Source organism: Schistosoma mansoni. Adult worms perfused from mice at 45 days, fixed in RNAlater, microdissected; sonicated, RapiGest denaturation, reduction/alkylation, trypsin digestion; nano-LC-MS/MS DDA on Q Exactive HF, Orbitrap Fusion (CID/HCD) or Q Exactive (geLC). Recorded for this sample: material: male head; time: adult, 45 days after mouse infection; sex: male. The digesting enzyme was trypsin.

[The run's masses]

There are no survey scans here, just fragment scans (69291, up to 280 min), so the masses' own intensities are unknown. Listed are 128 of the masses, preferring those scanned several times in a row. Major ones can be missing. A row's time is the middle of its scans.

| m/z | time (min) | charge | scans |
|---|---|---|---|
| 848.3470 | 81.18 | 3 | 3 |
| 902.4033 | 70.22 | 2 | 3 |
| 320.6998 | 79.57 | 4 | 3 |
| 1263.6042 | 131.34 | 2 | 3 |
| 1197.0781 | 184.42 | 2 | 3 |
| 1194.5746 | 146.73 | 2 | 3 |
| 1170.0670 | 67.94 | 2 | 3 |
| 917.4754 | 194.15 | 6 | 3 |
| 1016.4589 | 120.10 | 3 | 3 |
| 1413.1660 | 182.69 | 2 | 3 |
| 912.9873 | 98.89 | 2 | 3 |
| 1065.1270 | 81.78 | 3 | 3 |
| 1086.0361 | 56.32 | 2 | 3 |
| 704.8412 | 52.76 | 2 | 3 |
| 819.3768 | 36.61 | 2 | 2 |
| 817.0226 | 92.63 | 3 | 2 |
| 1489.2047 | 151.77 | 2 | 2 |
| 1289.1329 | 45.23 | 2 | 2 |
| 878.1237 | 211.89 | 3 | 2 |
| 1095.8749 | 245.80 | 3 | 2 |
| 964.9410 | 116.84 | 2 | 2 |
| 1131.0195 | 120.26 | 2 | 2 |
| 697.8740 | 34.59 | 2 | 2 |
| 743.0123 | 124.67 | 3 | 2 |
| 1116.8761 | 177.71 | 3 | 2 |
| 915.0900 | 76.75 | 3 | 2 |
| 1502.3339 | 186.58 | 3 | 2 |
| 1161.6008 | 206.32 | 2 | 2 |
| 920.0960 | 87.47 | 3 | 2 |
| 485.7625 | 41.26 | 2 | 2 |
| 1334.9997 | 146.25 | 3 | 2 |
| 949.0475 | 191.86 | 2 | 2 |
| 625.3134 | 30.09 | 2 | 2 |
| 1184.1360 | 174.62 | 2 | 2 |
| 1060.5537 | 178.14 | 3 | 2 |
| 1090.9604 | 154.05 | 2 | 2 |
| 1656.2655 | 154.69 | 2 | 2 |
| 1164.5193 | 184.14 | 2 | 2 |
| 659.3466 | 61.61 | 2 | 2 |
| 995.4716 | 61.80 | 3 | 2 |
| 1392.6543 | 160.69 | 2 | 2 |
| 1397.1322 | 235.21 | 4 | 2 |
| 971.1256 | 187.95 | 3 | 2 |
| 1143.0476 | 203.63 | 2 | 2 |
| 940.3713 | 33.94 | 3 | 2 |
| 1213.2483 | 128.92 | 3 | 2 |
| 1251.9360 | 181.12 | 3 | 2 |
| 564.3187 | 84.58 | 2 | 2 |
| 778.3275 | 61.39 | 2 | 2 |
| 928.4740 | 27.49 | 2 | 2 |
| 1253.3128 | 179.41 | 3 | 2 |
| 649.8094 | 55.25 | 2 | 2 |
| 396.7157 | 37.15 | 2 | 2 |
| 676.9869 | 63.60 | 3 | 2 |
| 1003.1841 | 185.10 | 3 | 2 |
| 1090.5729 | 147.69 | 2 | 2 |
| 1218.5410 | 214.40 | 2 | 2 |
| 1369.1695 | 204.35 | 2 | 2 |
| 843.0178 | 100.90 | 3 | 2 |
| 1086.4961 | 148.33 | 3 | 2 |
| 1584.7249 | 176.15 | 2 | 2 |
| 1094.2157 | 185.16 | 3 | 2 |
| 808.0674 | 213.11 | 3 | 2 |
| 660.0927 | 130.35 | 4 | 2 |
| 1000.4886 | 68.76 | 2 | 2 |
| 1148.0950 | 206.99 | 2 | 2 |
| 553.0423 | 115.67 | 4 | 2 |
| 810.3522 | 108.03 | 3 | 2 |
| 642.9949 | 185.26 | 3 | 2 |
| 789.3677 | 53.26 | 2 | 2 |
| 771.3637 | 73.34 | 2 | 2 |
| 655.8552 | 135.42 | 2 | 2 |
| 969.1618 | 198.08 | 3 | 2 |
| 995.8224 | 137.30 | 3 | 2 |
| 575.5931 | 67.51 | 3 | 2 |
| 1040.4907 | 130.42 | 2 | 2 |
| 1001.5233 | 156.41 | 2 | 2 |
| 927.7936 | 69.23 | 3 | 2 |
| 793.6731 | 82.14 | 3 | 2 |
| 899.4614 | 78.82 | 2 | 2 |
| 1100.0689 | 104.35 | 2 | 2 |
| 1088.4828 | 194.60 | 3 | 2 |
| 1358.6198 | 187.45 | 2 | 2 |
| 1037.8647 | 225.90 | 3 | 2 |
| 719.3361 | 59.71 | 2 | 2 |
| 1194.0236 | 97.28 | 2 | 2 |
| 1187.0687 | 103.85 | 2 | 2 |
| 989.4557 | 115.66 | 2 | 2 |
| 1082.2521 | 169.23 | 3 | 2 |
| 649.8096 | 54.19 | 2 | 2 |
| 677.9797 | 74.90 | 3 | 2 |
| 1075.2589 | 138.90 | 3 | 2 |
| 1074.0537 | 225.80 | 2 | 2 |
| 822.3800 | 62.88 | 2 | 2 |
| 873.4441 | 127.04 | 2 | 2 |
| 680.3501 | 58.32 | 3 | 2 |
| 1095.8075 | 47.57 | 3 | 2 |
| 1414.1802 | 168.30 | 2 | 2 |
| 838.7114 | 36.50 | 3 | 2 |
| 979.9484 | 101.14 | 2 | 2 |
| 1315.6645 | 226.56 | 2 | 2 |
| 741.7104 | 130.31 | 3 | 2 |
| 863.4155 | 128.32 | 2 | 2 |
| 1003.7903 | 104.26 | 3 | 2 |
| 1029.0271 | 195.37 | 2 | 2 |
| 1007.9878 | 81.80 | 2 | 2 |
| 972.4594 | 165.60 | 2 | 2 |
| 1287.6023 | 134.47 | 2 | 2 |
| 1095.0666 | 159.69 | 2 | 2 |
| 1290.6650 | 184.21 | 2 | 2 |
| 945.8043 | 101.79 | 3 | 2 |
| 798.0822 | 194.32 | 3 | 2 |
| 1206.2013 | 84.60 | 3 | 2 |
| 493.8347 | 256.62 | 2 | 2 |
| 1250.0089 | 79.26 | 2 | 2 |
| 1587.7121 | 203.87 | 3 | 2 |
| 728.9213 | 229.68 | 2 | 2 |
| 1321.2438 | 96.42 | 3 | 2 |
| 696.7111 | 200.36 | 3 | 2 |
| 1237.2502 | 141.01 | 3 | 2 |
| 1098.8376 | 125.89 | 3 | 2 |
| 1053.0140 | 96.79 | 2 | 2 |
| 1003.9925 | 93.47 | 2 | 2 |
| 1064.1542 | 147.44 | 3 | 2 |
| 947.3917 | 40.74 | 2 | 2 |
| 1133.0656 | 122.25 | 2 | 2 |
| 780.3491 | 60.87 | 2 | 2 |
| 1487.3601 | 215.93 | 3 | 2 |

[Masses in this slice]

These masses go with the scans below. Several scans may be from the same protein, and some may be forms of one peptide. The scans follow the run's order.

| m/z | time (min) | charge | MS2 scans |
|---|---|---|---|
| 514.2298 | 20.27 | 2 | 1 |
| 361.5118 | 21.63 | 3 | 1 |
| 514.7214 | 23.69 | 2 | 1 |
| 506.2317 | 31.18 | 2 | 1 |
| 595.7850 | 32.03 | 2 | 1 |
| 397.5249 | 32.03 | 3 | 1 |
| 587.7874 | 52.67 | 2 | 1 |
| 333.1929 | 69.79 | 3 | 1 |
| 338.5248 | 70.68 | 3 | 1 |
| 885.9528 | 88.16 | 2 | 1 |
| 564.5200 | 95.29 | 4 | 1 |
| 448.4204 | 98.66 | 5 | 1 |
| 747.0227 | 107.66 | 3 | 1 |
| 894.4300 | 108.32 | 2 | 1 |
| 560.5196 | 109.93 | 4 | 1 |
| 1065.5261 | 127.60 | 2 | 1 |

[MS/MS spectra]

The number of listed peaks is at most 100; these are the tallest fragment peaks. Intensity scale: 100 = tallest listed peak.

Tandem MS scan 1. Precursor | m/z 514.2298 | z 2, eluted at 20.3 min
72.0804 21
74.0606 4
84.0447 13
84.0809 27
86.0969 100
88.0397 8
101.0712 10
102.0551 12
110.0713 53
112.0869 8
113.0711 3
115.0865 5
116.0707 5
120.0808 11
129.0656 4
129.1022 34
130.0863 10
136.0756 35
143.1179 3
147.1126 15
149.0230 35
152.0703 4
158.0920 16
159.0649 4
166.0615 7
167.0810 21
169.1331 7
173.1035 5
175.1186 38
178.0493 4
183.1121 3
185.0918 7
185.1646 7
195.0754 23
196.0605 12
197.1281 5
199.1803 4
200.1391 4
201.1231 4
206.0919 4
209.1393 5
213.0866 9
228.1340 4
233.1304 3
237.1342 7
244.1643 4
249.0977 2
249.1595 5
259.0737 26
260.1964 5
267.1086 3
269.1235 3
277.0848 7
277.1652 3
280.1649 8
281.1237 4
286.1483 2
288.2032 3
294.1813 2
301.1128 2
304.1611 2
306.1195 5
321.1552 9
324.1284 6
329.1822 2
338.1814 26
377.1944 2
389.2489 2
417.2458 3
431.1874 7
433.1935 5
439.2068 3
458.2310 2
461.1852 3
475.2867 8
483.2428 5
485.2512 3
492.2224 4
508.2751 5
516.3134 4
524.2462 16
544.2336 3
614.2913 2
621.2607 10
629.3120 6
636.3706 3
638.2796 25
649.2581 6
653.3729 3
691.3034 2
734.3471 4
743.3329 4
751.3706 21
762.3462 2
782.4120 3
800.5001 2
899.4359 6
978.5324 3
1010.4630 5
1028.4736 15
Shortlist:
1. EM[Oxidation]INGEYR 0.99
Peak labels:
84.0447  imm. E-H2O
86.0969  imm. L/I
102.0551  a1
112.0869  imm. R-NH3
136.0756  imm. Y
158.0920  y1-NH3
175.1186  y1
213.0866  b2-CH4SO
259.0737  b2-H2O
277.0848  b2
301.1128  int(NGE)
321.1552  y2-NH3
338.1814  y2
524.2462  y4
621.2607  y5-NH3
734.3471  y6-NH3
751.3706  y6

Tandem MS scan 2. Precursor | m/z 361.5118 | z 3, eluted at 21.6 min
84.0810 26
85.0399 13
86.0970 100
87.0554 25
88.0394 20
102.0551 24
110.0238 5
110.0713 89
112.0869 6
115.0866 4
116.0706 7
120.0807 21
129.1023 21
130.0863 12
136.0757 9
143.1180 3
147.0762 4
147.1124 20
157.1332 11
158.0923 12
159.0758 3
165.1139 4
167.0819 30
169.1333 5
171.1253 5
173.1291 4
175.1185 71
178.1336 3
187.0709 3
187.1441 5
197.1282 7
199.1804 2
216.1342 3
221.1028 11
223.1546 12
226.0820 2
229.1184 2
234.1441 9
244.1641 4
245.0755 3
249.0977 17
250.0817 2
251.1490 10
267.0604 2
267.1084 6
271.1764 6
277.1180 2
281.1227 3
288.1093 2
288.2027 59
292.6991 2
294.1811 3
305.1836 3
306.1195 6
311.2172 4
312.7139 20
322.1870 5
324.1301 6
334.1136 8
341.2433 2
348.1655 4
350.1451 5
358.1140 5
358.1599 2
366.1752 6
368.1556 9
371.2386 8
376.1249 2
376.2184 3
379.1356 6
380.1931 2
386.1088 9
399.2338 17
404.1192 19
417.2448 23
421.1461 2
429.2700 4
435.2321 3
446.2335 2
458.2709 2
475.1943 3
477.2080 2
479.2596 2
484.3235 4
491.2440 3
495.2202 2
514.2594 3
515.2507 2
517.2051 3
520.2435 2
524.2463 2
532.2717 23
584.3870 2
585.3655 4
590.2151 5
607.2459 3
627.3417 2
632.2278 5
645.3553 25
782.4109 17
Shortlist:
1. NGEHLDEIR 0.98
Peak labels:
86.0970  imm. L/I
87.0554  a1
88.0394  imm. D
102.0551  imm. E
110.0713  imm. H
112.0869  imm. R-NH3
158.0923  y1-NH3
159.0758  int(GE-CO)
175.1185  y1
187.0709  int(GE)
223.1546  int(HL-CO)
229.1184  int(LD)
245.0755  int(DE)
249.0977  int(EH-H2O)
251.1490  int(HL)
267.1084  int(EH)
271.1764  y2-NH3
288.2027  y2
306.1195  int(GEH-H2O)
324.1301  int(GEH)
358.1599  int(LDE)
366.1752  int(HLD)
380.1931  int(EHL)
399.2338  y3-H2O
417.2448  y3
421.1461  b4-NH3
495.2202  int(EHLD)
514.2594  y4-H2O
532.2717  y4
627.3417  y5-H2O
645.3553  y5
782.4109  y6

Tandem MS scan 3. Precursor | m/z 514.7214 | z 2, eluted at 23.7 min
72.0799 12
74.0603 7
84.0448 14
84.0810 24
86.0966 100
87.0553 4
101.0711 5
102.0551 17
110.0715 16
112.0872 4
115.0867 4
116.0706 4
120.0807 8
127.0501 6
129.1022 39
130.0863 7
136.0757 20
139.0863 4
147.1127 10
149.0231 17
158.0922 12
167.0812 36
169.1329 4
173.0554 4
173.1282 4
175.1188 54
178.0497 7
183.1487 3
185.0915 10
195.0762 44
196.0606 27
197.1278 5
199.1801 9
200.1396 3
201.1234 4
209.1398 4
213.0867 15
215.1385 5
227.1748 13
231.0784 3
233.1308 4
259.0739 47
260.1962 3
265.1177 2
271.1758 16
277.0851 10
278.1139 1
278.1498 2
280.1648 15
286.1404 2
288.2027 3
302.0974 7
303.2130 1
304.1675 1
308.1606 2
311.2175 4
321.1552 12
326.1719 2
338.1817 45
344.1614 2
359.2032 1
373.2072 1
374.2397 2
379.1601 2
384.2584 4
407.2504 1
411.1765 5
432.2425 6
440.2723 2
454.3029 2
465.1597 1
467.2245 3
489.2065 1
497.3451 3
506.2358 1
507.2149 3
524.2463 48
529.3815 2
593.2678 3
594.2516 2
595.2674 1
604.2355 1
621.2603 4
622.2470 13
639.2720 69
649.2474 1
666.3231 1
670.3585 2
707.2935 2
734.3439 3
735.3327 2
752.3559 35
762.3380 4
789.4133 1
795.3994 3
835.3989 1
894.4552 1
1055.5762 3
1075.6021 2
Relative to scan 1, this peptide measures about 0.98 Da heavier. The peaks in common include scan 1's b2, y1, y2 and y4. Shifted by that mass: that scan's y6 to 752.3559.
Shortlist:
1. EM[Oxidation]IN[Deamidated]GEYR 0.99
Peak labels:
84.0448  imm. E-H2O
86.0966  imm. L/I
102.0551  a1
112.0872  imm. R-NH3
136.0757  imm. Y
158.0922  y1-NH3
173.0554  int(N[Deamidated]G)
175.1188  y1
213.0867  b2-CH4SO
259.0739  b2-H2O
277.0851  b2
286.1404  int(IN[Deamidated]G)
302.0974  int(N[Deamidated]GE)
321.1552  y2-NH3
326.1719  b3-CH4SO
338.1817  y2
465.1597  int(N[Deamidated]GEY)
467.2245  y3
506.2358  y4-H2O
507.2149  y4-NH3
524.2463  y4
621.2603  y5-H2O
622.2470  y5-NH3
639.2720  y5
734.3439  y6-H2O
735.3327  y6-NH3
752.3559  y6
835.3989  y7-CH4SO

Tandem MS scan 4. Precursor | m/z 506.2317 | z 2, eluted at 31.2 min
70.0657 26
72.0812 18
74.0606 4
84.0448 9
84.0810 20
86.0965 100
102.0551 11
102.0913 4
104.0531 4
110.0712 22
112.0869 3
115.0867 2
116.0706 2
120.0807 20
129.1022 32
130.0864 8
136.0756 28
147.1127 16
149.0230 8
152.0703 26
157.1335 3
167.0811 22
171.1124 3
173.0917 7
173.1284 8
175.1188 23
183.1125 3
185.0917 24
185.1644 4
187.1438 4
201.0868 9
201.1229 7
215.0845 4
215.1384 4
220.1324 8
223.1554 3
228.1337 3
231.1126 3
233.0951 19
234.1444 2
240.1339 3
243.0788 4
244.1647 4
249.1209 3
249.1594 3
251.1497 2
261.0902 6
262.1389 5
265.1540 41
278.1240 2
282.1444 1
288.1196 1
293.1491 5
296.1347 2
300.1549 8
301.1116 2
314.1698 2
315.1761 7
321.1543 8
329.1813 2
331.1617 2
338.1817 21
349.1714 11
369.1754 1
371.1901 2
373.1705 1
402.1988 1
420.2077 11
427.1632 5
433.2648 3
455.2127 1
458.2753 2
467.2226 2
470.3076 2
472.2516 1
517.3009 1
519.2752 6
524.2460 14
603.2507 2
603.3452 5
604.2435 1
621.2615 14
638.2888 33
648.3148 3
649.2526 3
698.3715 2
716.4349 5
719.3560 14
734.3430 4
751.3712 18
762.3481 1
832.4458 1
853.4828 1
Compared with scan 1, this peptide measures about 16.00 Da lighter. Shared peaks include that scan's y1, y2, y4 and y6. Shifted by that mass: that scan's b2 to 261.0902.
Shortlist:
1. EMINGEYR 0.99
Peak labels:
84.0448  imm. E-H2O
86.0965  imm. L/I
102.0551  a1
104.0531  imm. M
112.0869  imm. R-NH3
136.0756  imm. Y
175.1188  y1
233.0951  a2
243.0788  b2-H2O
261.0902  b2
301.1116  int(NGE)
321.1543  y2-NH3
338.1817  y2
467.2226  y3
524.2460  y4
621.2615  y5-NH3
638.2888  y5
734.3430  y6-NH3
751.3712  y6

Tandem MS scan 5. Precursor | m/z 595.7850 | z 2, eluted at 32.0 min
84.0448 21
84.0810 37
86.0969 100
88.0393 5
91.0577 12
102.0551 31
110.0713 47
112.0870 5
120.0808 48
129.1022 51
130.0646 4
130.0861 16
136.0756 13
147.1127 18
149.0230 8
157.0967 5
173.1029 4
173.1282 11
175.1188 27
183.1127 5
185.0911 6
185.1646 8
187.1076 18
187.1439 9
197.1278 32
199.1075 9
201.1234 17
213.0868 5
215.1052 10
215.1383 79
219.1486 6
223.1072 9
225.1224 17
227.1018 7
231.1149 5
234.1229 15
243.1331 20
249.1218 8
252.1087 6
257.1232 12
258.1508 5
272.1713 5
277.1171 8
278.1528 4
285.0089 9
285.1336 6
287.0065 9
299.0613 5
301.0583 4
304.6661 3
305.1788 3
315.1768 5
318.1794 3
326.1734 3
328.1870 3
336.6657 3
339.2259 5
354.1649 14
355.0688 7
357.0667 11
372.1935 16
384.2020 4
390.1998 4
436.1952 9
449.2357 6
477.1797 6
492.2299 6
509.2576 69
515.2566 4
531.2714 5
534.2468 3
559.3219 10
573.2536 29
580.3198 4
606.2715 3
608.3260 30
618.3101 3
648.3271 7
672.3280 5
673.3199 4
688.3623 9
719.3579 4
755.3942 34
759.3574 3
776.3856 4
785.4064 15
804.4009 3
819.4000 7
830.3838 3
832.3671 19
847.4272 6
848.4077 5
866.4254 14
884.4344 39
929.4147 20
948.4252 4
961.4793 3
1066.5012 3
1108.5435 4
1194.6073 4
Shortlist:
1. EIEFVHNM[Oxidation]R 0.99
Peak labels:
84.0448  imm. E-H2O
86.0969  imm. L/I
102.0551  a1
110.0713  imm. H
112.0870  imm. R-NH3
120.0808  imm. F
175.1188  y1
215.1383  a2
225.1224  b2-H2O
243.1331  b2
304.6661  y5-CH4SO 2+
336.6657  y5 2+
354.1649  b3-H2O
372.1935  int(IEF-H2O)
384.2020  int(FVH)
390.1998  int(IEF)
436.1952  y3
509.2576  y4-CH4SO
531.2714  y8 2+
573.2536  y4
608.3260  y5-CH4SO
618.3101  b5
672.3280  y5
755.3942  y6-CH4SO
819.4000  y6
884.4344  y7-CH4SO
948.4252  y7

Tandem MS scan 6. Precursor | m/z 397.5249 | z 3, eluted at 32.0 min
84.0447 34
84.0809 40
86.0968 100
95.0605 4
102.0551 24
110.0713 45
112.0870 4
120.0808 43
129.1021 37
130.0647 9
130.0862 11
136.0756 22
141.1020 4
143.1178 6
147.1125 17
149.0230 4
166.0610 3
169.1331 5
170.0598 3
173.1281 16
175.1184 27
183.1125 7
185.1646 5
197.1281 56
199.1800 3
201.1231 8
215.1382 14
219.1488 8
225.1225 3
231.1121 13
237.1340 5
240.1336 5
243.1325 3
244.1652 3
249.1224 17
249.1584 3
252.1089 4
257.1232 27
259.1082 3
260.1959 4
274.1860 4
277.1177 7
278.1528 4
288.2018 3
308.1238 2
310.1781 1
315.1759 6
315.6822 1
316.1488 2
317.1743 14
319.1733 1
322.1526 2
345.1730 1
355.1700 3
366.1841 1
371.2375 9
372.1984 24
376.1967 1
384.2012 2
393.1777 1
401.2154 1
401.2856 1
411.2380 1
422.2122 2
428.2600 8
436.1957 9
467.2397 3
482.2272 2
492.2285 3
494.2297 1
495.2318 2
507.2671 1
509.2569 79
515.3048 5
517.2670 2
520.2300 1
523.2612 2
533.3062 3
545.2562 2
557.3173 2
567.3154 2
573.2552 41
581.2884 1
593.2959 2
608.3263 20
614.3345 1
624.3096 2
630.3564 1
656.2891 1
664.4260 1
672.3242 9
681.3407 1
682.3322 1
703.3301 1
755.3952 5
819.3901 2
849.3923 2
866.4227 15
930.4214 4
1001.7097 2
The same neutral mass as scan 5, in a different charge state and at about the same time. Recurring here: scan 5's b2, y1, y3, y4, y5 and y6.
Shortlist:
1. EIEFVHNM[Oxidation]R 0.99
Peak labels:
84.0447  imm. E-H2O
86.0968  imm. L/I
102.0551  a1
110.0713  imm. H
112.0870  imm. R-NH3
120.0808  imm. F
175.1184  y1
215.1382  a2
225.1225  b2-H2O
243.1325  b2
322.1526  y2
372.1984  y3-CH4SO
384.2012  int(FVH)
436.1957  y3
509.2569  y4-CH4SO
573.2552  y4
608.3263  y5-CH4SO
672.3242  y5
755.3952  y6-CH4SO
819.3901  y6
930.4214  y7-H2O

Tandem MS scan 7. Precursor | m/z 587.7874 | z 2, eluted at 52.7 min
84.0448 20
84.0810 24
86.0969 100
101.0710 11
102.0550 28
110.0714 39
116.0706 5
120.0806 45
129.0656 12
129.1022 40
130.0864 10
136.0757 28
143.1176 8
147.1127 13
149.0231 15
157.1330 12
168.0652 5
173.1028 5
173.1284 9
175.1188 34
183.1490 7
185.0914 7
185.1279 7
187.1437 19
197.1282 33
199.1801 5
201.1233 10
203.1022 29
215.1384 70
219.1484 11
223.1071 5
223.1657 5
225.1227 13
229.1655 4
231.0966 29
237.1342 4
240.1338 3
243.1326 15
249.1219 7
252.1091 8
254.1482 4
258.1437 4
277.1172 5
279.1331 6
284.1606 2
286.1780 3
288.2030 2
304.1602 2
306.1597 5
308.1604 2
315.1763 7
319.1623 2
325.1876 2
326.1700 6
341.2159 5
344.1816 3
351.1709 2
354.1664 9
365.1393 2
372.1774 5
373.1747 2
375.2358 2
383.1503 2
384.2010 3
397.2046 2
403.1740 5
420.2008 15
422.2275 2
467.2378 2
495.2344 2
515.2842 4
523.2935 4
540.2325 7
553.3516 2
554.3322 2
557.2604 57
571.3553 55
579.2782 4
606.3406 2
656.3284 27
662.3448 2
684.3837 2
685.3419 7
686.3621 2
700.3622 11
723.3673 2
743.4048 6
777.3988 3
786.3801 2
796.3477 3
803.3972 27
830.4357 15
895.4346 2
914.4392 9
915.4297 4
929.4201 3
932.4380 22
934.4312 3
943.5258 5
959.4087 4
Relative to scan 6, this peptide measures about 15.99 Da lighter. Recurring here: scan 6's b2 and y1. Shifted by that mass: that scan's y2 to 306.1597, y3 to 420.2008, y4 to 557.2604, y5 to 656.3284, y6 to 803.3972.
Shortlist:
1. EIEFVHNMR 0.99
Peak labels:
84.0448  imm. E-H2O
86.0969  imm. L/I
102.0550  a1
110.0714  imm. H
120.0806  imm. F
175.1188  y1
215.1384  a2
225.1227  b2-H2O
237.1342  int(VH)
243.1326  b2
249.1219  int(EF-CO)
252.1091  int(HN)
277.1172  int(EF)
279.1331  y4 2+
306.1597  y2
344.1816  a3
354.1664  b3-H2O
372.1774  b3
383.1503  int(HNM)
384.2010  int(FVH)
403.1740  y3-NH3
420.2008  y3
540.2325  y4-NH3
557.2604  y4
579.2782  precursor-NH3 2+
656.3284  y5
803.3972  y6
932.4380  y7

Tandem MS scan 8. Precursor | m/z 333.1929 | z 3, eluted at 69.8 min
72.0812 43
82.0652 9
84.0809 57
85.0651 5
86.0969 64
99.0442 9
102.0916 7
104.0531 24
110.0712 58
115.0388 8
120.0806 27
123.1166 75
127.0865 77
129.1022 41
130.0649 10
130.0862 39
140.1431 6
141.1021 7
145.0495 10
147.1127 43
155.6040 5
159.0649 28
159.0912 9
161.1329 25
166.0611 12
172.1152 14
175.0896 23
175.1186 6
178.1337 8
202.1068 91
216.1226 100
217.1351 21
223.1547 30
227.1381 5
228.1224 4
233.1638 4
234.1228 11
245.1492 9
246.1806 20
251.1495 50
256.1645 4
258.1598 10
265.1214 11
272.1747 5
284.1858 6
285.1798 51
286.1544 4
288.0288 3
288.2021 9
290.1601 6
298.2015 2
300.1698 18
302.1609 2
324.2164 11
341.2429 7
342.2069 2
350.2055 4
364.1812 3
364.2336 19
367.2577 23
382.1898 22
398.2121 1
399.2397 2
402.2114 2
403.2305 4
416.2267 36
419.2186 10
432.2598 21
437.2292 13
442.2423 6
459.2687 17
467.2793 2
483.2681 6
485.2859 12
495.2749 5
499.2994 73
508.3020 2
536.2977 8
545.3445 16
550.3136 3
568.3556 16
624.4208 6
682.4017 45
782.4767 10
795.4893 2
Shortlist:
1. AMLHIWVK 0.99
Peak labels:
72.0812  imm. V
84.0809  imm. K-NH3
86.0969  imm. L/I
104.0531  imm. M
110.0712  imm. H
129.1022  y1-H2O
130.0862  y1-NH3
147.1127  y1
159.0912  imm. W
175.0896  a2
246.1806  y2
364.2336  int(LHI)
382.1898  int(MLH)
399.2397  int(IWV)
432.2598  y3
437.2292  int(HIW)
495.2749  int(MLHI)
536.2977  int(HIWV)
545.3445  y4
550.3136  int(LHIW)
682.4017  y5
795.4893  y6

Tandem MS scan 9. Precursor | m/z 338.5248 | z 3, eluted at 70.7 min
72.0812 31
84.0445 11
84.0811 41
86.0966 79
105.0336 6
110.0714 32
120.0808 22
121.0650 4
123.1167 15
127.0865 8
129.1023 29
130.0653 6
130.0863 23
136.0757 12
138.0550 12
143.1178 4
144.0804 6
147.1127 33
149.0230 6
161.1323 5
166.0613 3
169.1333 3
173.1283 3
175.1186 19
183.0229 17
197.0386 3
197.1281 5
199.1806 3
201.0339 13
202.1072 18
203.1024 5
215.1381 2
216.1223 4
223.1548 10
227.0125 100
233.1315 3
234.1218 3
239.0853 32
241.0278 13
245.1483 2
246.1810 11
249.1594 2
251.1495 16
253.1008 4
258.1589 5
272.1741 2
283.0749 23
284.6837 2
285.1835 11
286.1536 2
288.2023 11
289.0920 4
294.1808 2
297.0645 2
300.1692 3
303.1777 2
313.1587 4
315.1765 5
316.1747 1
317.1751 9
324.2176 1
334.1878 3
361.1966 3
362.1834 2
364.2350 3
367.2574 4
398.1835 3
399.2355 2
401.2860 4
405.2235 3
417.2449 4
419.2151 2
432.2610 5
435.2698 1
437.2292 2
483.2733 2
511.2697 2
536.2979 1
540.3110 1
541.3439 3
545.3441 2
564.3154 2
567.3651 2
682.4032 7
Relative to scan 8, the neutral mass is about 16.00 Da heavier. Recurring here: scan 8's y1, y2, y3, y4 and y5.
Shortlist:
1. AM[Oxidation]LHIWVK 0.98
Peak labels:
72.0812  imm. V
84.0811  imm. K-NH3
86.0966  imm. L/I
110.0714  imm. H
129.1023  y1-H2O
130.0863  y1-NH3
147.1127  y1
246.1810  y2
364.2350  int(LHI)
398.1835  int(M[Oxidation]LH)
399.2355  int(IWV)
405.2235  b4-CH4SO
432.2610  y3
437.2292  int(HIW)
511.2697  int(M[Oxidation]LHI)
536.2979  int(HIWV)
545.3441  y4
682.4032  y5

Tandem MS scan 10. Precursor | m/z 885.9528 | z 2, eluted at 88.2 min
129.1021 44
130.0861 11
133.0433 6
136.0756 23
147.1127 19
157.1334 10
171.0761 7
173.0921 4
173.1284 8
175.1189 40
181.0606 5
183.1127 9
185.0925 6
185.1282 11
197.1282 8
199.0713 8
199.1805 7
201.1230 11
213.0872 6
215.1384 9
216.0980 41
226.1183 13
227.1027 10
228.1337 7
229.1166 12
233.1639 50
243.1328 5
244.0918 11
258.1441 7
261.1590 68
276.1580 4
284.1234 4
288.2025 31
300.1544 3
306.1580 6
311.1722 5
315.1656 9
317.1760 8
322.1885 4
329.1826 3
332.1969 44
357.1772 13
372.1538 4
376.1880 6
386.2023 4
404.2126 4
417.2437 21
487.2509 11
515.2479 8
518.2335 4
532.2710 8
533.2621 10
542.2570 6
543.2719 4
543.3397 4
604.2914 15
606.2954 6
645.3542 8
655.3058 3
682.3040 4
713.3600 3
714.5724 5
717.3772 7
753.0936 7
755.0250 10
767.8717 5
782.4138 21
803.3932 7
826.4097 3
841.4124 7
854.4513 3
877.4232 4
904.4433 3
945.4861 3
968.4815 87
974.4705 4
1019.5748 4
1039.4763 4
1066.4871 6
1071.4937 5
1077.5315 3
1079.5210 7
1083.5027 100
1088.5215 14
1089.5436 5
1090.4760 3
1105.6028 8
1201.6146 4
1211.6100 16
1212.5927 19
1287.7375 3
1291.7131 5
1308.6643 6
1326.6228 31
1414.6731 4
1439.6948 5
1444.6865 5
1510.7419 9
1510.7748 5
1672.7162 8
Relative to scan 2, this peptide measures about 688.38 Da heavier. The peaks in common include scan 2's y1, y2, y3, y4, y5 and y6.
Shortlist:
1. FLAIDKN[Deamidated]GEHLDEIR 0.99
Peak labels:
157.1334  int(LA-CO)
175.1189  y1
185.1282  int(LA)
201.1230  int(ID-CO)
215.1384  int(EI-CO)
229.1166  int(ID)
233.1639  a2
243.1328  int(EI)
261.1590  b2
288.2025  y2
300.1544  int(AID)
332.1969  b3
417.2437  y3
515.2479  y4-NH3
532.2710  y4
542.2570  y9 2+
606.2954  y10 2+
645.3542  y5
655.3058  y11-NH3 2+
782.4138  y6
968.4815  y8
1066.4871  y9-NH3
1083.5027  y9
1211.6100  y10
1326.6228  y11
1439.6948  y12
1510.7419  y13

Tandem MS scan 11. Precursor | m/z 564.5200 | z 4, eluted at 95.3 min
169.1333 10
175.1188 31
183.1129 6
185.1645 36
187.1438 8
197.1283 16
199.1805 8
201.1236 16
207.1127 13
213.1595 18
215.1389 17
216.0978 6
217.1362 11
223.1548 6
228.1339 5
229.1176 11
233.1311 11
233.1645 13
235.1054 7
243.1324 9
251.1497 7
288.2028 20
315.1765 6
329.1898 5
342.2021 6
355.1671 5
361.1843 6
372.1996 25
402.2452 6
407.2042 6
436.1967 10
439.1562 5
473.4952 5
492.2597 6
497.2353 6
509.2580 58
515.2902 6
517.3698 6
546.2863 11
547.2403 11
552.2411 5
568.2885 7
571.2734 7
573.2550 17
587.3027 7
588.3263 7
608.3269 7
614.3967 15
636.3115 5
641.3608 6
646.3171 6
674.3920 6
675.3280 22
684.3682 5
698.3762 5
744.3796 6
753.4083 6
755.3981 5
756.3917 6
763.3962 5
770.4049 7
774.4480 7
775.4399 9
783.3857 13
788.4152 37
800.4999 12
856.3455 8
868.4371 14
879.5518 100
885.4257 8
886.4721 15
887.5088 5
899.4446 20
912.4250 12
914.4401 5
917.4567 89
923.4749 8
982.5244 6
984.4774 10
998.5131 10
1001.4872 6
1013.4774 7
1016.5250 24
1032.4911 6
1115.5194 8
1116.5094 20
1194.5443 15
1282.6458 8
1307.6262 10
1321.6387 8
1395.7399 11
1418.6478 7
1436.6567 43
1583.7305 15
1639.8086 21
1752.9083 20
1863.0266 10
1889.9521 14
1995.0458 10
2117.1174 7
Relative to scan 5, this peptide measures about 1064.50 Da heavier. Recurring here: scan 5's y1, y3 and y4. Moved by the same mass: that scan's b2 to 1307.6262 (b11 here).
Shortlist:
1. N[Deamidated]GEHLDEIREIEFVHNM[Oxidation]R 0.65
Peak labels:
175.1188  y1
372.1996  y3-CH4SO
436.1967  y3
439.1562  b4
509.2580  y4-CH4SO
552.2411  b5
573.2550  y4
608.3269  y5-CH4SO
755.3981  y6-CH4SO
1194.5443  b10
1307.6262  b11
1395.7399  y11-CH4SO
1418.6478  b12-H2O
1436.6567  b12
1583.7305  b13
1639.8086  y13-CH4SO
1752.9083  y14-CH4SO
1889.9521  y15-CH4SO

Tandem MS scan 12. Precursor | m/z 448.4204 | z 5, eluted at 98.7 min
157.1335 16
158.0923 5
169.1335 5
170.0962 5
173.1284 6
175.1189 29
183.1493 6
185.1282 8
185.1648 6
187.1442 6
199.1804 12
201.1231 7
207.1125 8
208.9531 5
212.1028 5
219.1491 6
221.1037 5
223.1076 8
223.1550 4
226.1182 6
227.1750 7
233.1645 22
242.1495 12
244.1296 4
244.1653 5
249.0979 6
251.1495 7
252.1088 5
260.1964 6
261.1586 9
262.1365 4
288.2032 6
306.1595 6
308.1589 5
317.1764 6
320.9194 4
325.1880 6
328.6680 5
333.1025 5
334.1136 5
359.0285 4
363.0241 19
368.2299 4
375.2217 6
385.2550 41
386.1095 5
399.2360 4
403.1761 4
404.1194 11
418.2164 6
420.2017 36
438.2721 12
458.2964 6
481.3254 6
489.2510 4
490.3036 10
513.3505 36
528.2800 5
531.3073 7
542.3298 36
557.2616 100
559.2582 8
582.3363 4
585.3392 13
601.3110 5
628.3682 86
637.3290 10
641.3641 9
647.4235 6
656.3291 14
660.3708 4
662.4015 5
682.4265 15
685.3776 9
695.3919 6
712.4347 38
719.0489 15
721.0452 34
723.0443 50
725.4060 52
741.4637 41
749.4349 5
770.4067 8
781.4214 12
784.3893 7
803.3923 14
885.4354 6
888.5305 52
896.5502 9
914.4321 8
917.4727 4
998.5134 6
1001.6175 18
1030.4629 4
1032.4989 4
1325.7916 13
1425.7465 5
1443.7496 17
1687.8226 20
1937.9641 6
Compared with scan 7, this peptide measures about 1063.51 Da heavier. The peaks in common include scan 7's y1, y2, y3, y4, y5 and y6.
Shortlist:
1. NGEHLDEIREIEFVHNMR 0.99
Peak labels:
158.0923  y1-NH3
175.1189  y1
306.1595  y2
328.6680  y5 2+
399.2360  int(EIR)
403.1761  y3-NH3
420.2017  y3
528.2800  int(EIRE)
557.2616  y4
656.3291  y5
803.3923  y6
914.4321  y7-H2O
1425.7465  y11-H2O
1443.7496  y11
1687.8226  y13
1937.9641  y15

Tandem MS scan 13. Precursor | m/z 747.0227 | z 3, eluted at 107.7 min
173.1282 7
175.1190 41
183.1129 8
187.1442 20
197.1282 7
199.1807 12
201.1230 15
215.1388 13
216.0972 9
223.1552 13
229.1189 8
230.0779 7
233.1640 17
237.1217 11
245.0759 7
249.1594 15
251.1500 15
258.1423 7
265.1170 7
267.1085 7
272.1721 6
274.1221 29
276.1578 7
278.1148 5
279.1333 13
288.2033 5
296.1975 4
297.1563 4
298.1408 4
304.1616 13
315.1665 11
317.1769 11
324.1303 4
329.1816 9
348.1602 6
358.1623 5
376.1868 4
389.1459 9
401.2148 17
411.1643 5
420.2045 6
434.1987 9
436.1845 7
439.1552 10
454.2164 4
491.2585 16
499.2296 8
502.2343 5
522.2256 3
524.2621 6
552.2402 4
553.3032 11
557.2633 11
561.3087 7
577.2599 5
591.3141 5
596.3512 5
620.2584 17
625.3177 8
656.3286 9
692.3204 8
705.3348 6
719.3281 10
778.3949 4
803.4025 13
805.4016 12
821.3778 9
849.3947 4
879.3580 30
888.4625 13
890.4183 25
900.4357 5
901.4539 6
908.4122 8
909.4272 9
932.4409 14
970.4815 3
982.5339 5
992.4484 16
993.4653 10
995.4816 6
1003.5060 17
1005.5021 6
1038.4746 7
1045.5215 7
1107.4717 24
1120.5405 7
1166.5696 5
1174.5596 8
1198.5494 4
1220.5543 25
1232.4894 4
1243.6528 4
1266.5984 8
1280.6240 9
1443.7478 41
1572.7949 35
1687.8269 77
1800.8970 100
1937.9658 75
Relative to scan 12, this peptide measures about 0.98 Da heavier. Recurring here: that scan's y1, y3, y4, y5, y6, y11, y13 and y15.
Shortlist:
1. N[Deamidated]GEHLDEIREIEFVHNMR 0.90
Peak labels:
175.1190  y1
279.1333  y4 2+
324.1303  int(GEH)
358.1623  int(LDE)
376.1868  int(EFV)
411.1643  a4
420.2045  y3
439.1552  b4
552.2402  b5
557.2633  y4
656.3286  y5
778.3949  y12-NH3 2+
803.4025  y6
932.4409  y7
1045.5215  y8
1174.5596  y9
1443.7478  y11
1572.7949  y12
1687.8269  y13
1800.8970  y14
1937.9658  y15

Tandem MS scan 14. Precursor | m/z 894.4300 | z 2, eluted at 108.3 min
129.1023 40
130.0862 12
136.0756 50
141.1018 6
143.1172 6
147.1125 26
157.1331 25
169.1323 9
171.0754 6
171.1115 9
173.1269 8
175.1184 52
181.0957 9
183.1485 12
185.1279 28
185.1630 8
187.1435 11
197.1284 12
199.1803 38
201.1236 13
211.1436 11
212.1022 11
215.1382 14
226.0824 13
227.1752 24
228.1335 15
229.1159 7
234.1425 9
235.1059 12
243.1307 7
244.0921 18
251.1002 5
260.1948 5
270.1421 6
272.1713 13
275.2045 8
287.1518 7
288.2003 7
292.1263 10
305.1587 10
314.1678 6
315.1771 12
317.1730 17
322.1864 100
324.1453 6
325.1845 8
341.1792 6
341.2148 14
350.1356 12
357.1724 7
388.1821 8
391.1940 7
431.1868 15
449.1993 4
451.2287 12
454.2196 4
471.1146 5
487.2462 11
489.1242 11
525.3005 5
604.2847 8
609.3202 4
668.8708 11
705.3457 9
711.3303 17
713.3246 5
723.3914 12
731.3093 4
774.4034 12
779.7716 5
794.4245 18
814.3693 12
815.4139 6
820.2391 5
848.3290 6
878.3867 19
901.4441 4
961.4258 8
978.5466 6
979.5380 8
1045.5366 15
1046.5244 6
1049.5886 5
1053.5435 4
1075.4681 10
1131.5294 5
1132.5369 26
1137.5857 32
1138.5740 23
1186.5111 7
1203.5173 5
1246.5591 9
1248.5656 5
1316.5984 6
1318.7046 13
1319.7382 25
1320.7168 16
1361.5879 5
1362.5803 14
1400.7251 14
Shortlist:
1. AIEIDN[Deamidated]SGYISQASYR 0.50
Peak labels:
136.0756  imm. Y
157.1331  a2
175.1184  y1
185.1279  b2
314.1678  b3
711.3303  y6
1131.5294  y10
1246.5591  y11
1361.5879  y12

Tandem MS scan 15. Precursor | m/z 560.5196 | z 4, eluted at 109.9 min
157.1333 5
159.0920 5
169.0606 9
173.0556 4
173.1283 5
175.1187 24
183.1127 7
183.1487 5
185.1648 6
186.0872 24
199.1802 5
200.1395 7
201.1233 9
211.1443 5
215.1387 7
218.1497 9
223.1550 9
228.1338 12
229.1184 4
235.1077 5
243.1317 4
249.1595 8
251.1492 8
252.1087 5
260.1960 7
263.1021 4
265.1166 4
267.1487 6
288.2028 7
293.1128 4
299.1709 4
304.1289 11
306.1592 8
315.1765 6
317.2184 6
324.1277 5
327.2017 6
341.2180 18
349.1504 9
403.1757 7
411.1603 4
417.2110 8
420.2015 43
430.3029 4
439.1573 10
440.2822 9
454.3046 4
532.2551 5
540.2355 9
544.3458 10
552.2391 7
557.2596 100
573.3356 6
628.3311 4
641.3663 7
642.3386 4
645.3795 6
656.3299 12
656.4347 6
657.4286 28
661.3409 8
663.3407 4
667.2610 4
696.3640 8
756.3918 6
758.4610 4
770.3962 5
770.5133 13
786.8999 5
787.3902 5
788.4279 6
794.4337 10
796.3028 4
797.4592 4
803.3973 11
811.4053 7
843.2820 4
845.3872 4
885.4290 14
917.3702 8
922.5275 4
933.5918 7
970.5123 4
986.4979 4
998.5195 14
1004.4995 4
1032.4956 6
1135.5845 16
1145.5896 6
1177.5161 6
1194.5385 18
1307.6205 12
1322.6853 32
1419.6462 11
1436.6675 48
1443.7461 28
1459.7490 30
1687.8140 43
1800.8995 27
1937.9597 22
The same neutral mass as scan 13, in a different charge state, but 2 min later. Recurring here: scan 13's y3, y4, y5, y6, y11, y13, y14 and y15.
Shortlist:
1. N[Deamidated]GEHLDEIREIEFVHNMR 0.95
Peak labels:
173.0556  b2
175.1187  y1
201.1233  int(LD-CO)
215.1387  int(EI-CO)
223.1550  int(HL-CO)
229.1184  int(LD)
243.1317  int(EI)
251.1492  int(HL)
252.1087  int(HN)
306.1592  y2
324.1277  int(GEH)
403.1757  y3-NH3
411.1603  a4
420.2015  y3
439.1573  b4
540.2355  y4-NH3
552.2391  b5
557.2596  y4
656.3299  y5
667.2610  b6
786.8999  y12 2+
796.3028  b7
803.3973  y6
1177.5161  b10-NH3
1194.5385  b10
1307.6205  b11
1419.6462  b12-NH3
1436.6675  b12
1443.7461  y11
1687.8140  y13
1800.8995  y14
1937.9597  y15

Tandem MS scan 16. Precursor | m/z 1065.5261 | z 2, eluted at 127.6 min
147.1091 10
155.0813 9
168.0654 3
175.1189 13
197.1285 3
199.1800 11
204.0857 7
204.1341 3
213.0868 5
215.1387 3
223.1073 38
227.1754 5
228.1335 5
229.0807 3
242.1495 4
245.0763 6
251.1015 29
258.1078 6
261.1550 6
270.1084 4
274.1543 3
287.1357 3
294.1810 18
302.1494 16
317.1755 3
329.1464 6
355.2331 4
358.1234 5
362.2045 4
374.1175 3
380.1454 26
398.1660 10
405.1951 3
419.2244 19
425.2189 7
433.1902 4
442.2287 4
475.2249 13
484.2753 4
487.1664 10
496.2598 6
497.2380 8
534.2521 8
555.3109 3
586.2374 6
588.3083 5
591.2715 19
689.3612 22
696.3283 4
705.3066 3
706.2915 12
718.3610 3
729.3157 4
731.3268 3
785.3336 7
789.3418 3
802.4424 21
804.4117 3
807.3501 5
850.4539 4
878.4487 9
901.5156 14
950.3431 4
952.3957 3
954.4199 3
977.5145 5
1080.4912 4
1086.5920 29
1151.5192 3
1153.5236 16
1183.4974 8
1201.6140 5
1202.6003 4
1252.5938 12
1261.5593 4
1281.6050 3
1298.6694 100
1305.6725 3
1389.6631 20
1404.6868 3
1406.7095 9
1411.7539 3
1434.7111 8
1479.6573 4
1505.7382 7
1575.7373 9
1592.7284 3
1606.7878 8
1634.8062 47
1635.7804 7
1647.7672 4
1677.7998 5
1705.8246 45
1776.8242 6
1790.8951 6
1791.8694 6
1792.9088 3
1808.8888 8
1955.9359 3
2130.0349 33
Shortlist:
1. ILQEAWHVGRDEAEAMFK 0.99
Peak labels:
199.1800  a2
227.1754  b2
294.1810  y2
329.1464  int(QEA)
355.2331  b3
425.2189  y3
442.2287  int(LQEA)
484.2753  b4
496.2598  y4
555.3109  b5
696.3283  y6
850.4539  a7
878.4487  b7
977.5145  b8
1153.5236  y10
1252.5938  y11
1305.6725  b11
1389.6631  y12
1406.7095  a12
1434.7111  b12
1505.7382  b13
1575.7373  y13
1606.7878  a14
1634.8062  b14
1705.8246  b15
2130.0349  precursor

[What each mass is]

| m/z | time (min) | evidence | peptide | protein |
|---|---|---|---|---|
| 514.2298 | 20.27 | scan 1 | EM[Oxidation]INGEYR | EF-hand domain-containing protein (A0A5K4FCA5) |
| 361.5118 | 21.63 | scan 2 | NGEHLDEIR | EF-hand domain-containing protein (A0A5K4FCA5) |
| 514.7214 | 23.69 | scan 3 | EM[Oxidation]IN[Deamidated]GEYR | EF-hand domain-containing protein (A0A5K4FCA5) |
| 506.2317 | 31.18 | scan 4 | EMINGEYR | EF-hand domain-containing protein (A0A5K4FCA5) |
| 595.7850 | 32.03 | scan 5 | EIEFVHNM[Oxidation]R | EF-hand domain-containing protein (A0A5K4FCA5) |
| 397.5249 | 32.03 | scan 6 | EIEFVHNM[Oxidation]R | EF-hand domain-containing protein (A0A5K4FCA5) |
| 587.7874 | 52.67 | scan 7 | EIEFVHNMR | EF-hand domain-containing protein (A0A5K4FCA5) |
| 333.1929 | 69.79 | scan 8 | AMLHIWVK | EF-hand domain-containing protein (A0A5K4FCA5) |
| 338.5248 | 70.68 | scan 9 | AM[Oxidation]LHIWVK | EF-hand domain-containing protein (A0A5K4FCA5) |
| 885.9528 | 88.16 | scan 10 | FLAIDKN[Deamidated]GEHLDEIR | EF-hand domain-containing protein (A0A5K4FCA5) |
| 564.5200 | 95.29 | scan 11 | N[Deamidated]GEHLDEIREIEFVHNM[Oxidation]R (uncertain) | EF-hand domain-containing protein (A0A5K4FCA5), if the peptide is right |
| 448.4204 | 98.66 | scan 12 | NGEHLDEIREIEFVHNMR | EF-hand domain-containing protein (A0A5K4FCA5) |
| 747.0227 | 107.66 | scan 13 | N[Deamidated]GEHLDEIREIEFVHNMR | EF-hand domain-containing protein (A0A5K4FCA5) |
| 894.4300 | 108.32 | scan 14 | AIEIDN[Deamidated]SGYISQASYR (only a guess) | EF-hand domain-containing protein (A0A5K4FCA5), if the peptide is right |
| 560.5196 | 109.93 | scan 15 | N[Deamidated]GEHLDEIREIEFVHNMR | EF-hand domain-containing protein (A0A5K4FCA5) |
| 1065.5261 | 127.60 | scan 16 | ILQEAWHVGRDEAEAMFK | EF-hand domain-containing protein (A0A5K4FCA5) |

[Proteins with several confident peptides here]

- Scans 1, 2, 3, 4, 5, 6, 7, 8, 9, 10, 12, 13, 15 and 16: 7 peptides of EF-hand domain-containing protein (A0A5K4FCA5). These scans cover residues 254-293 and 322-339 of its 386 residues. Scans 11 and 14 may belong here too.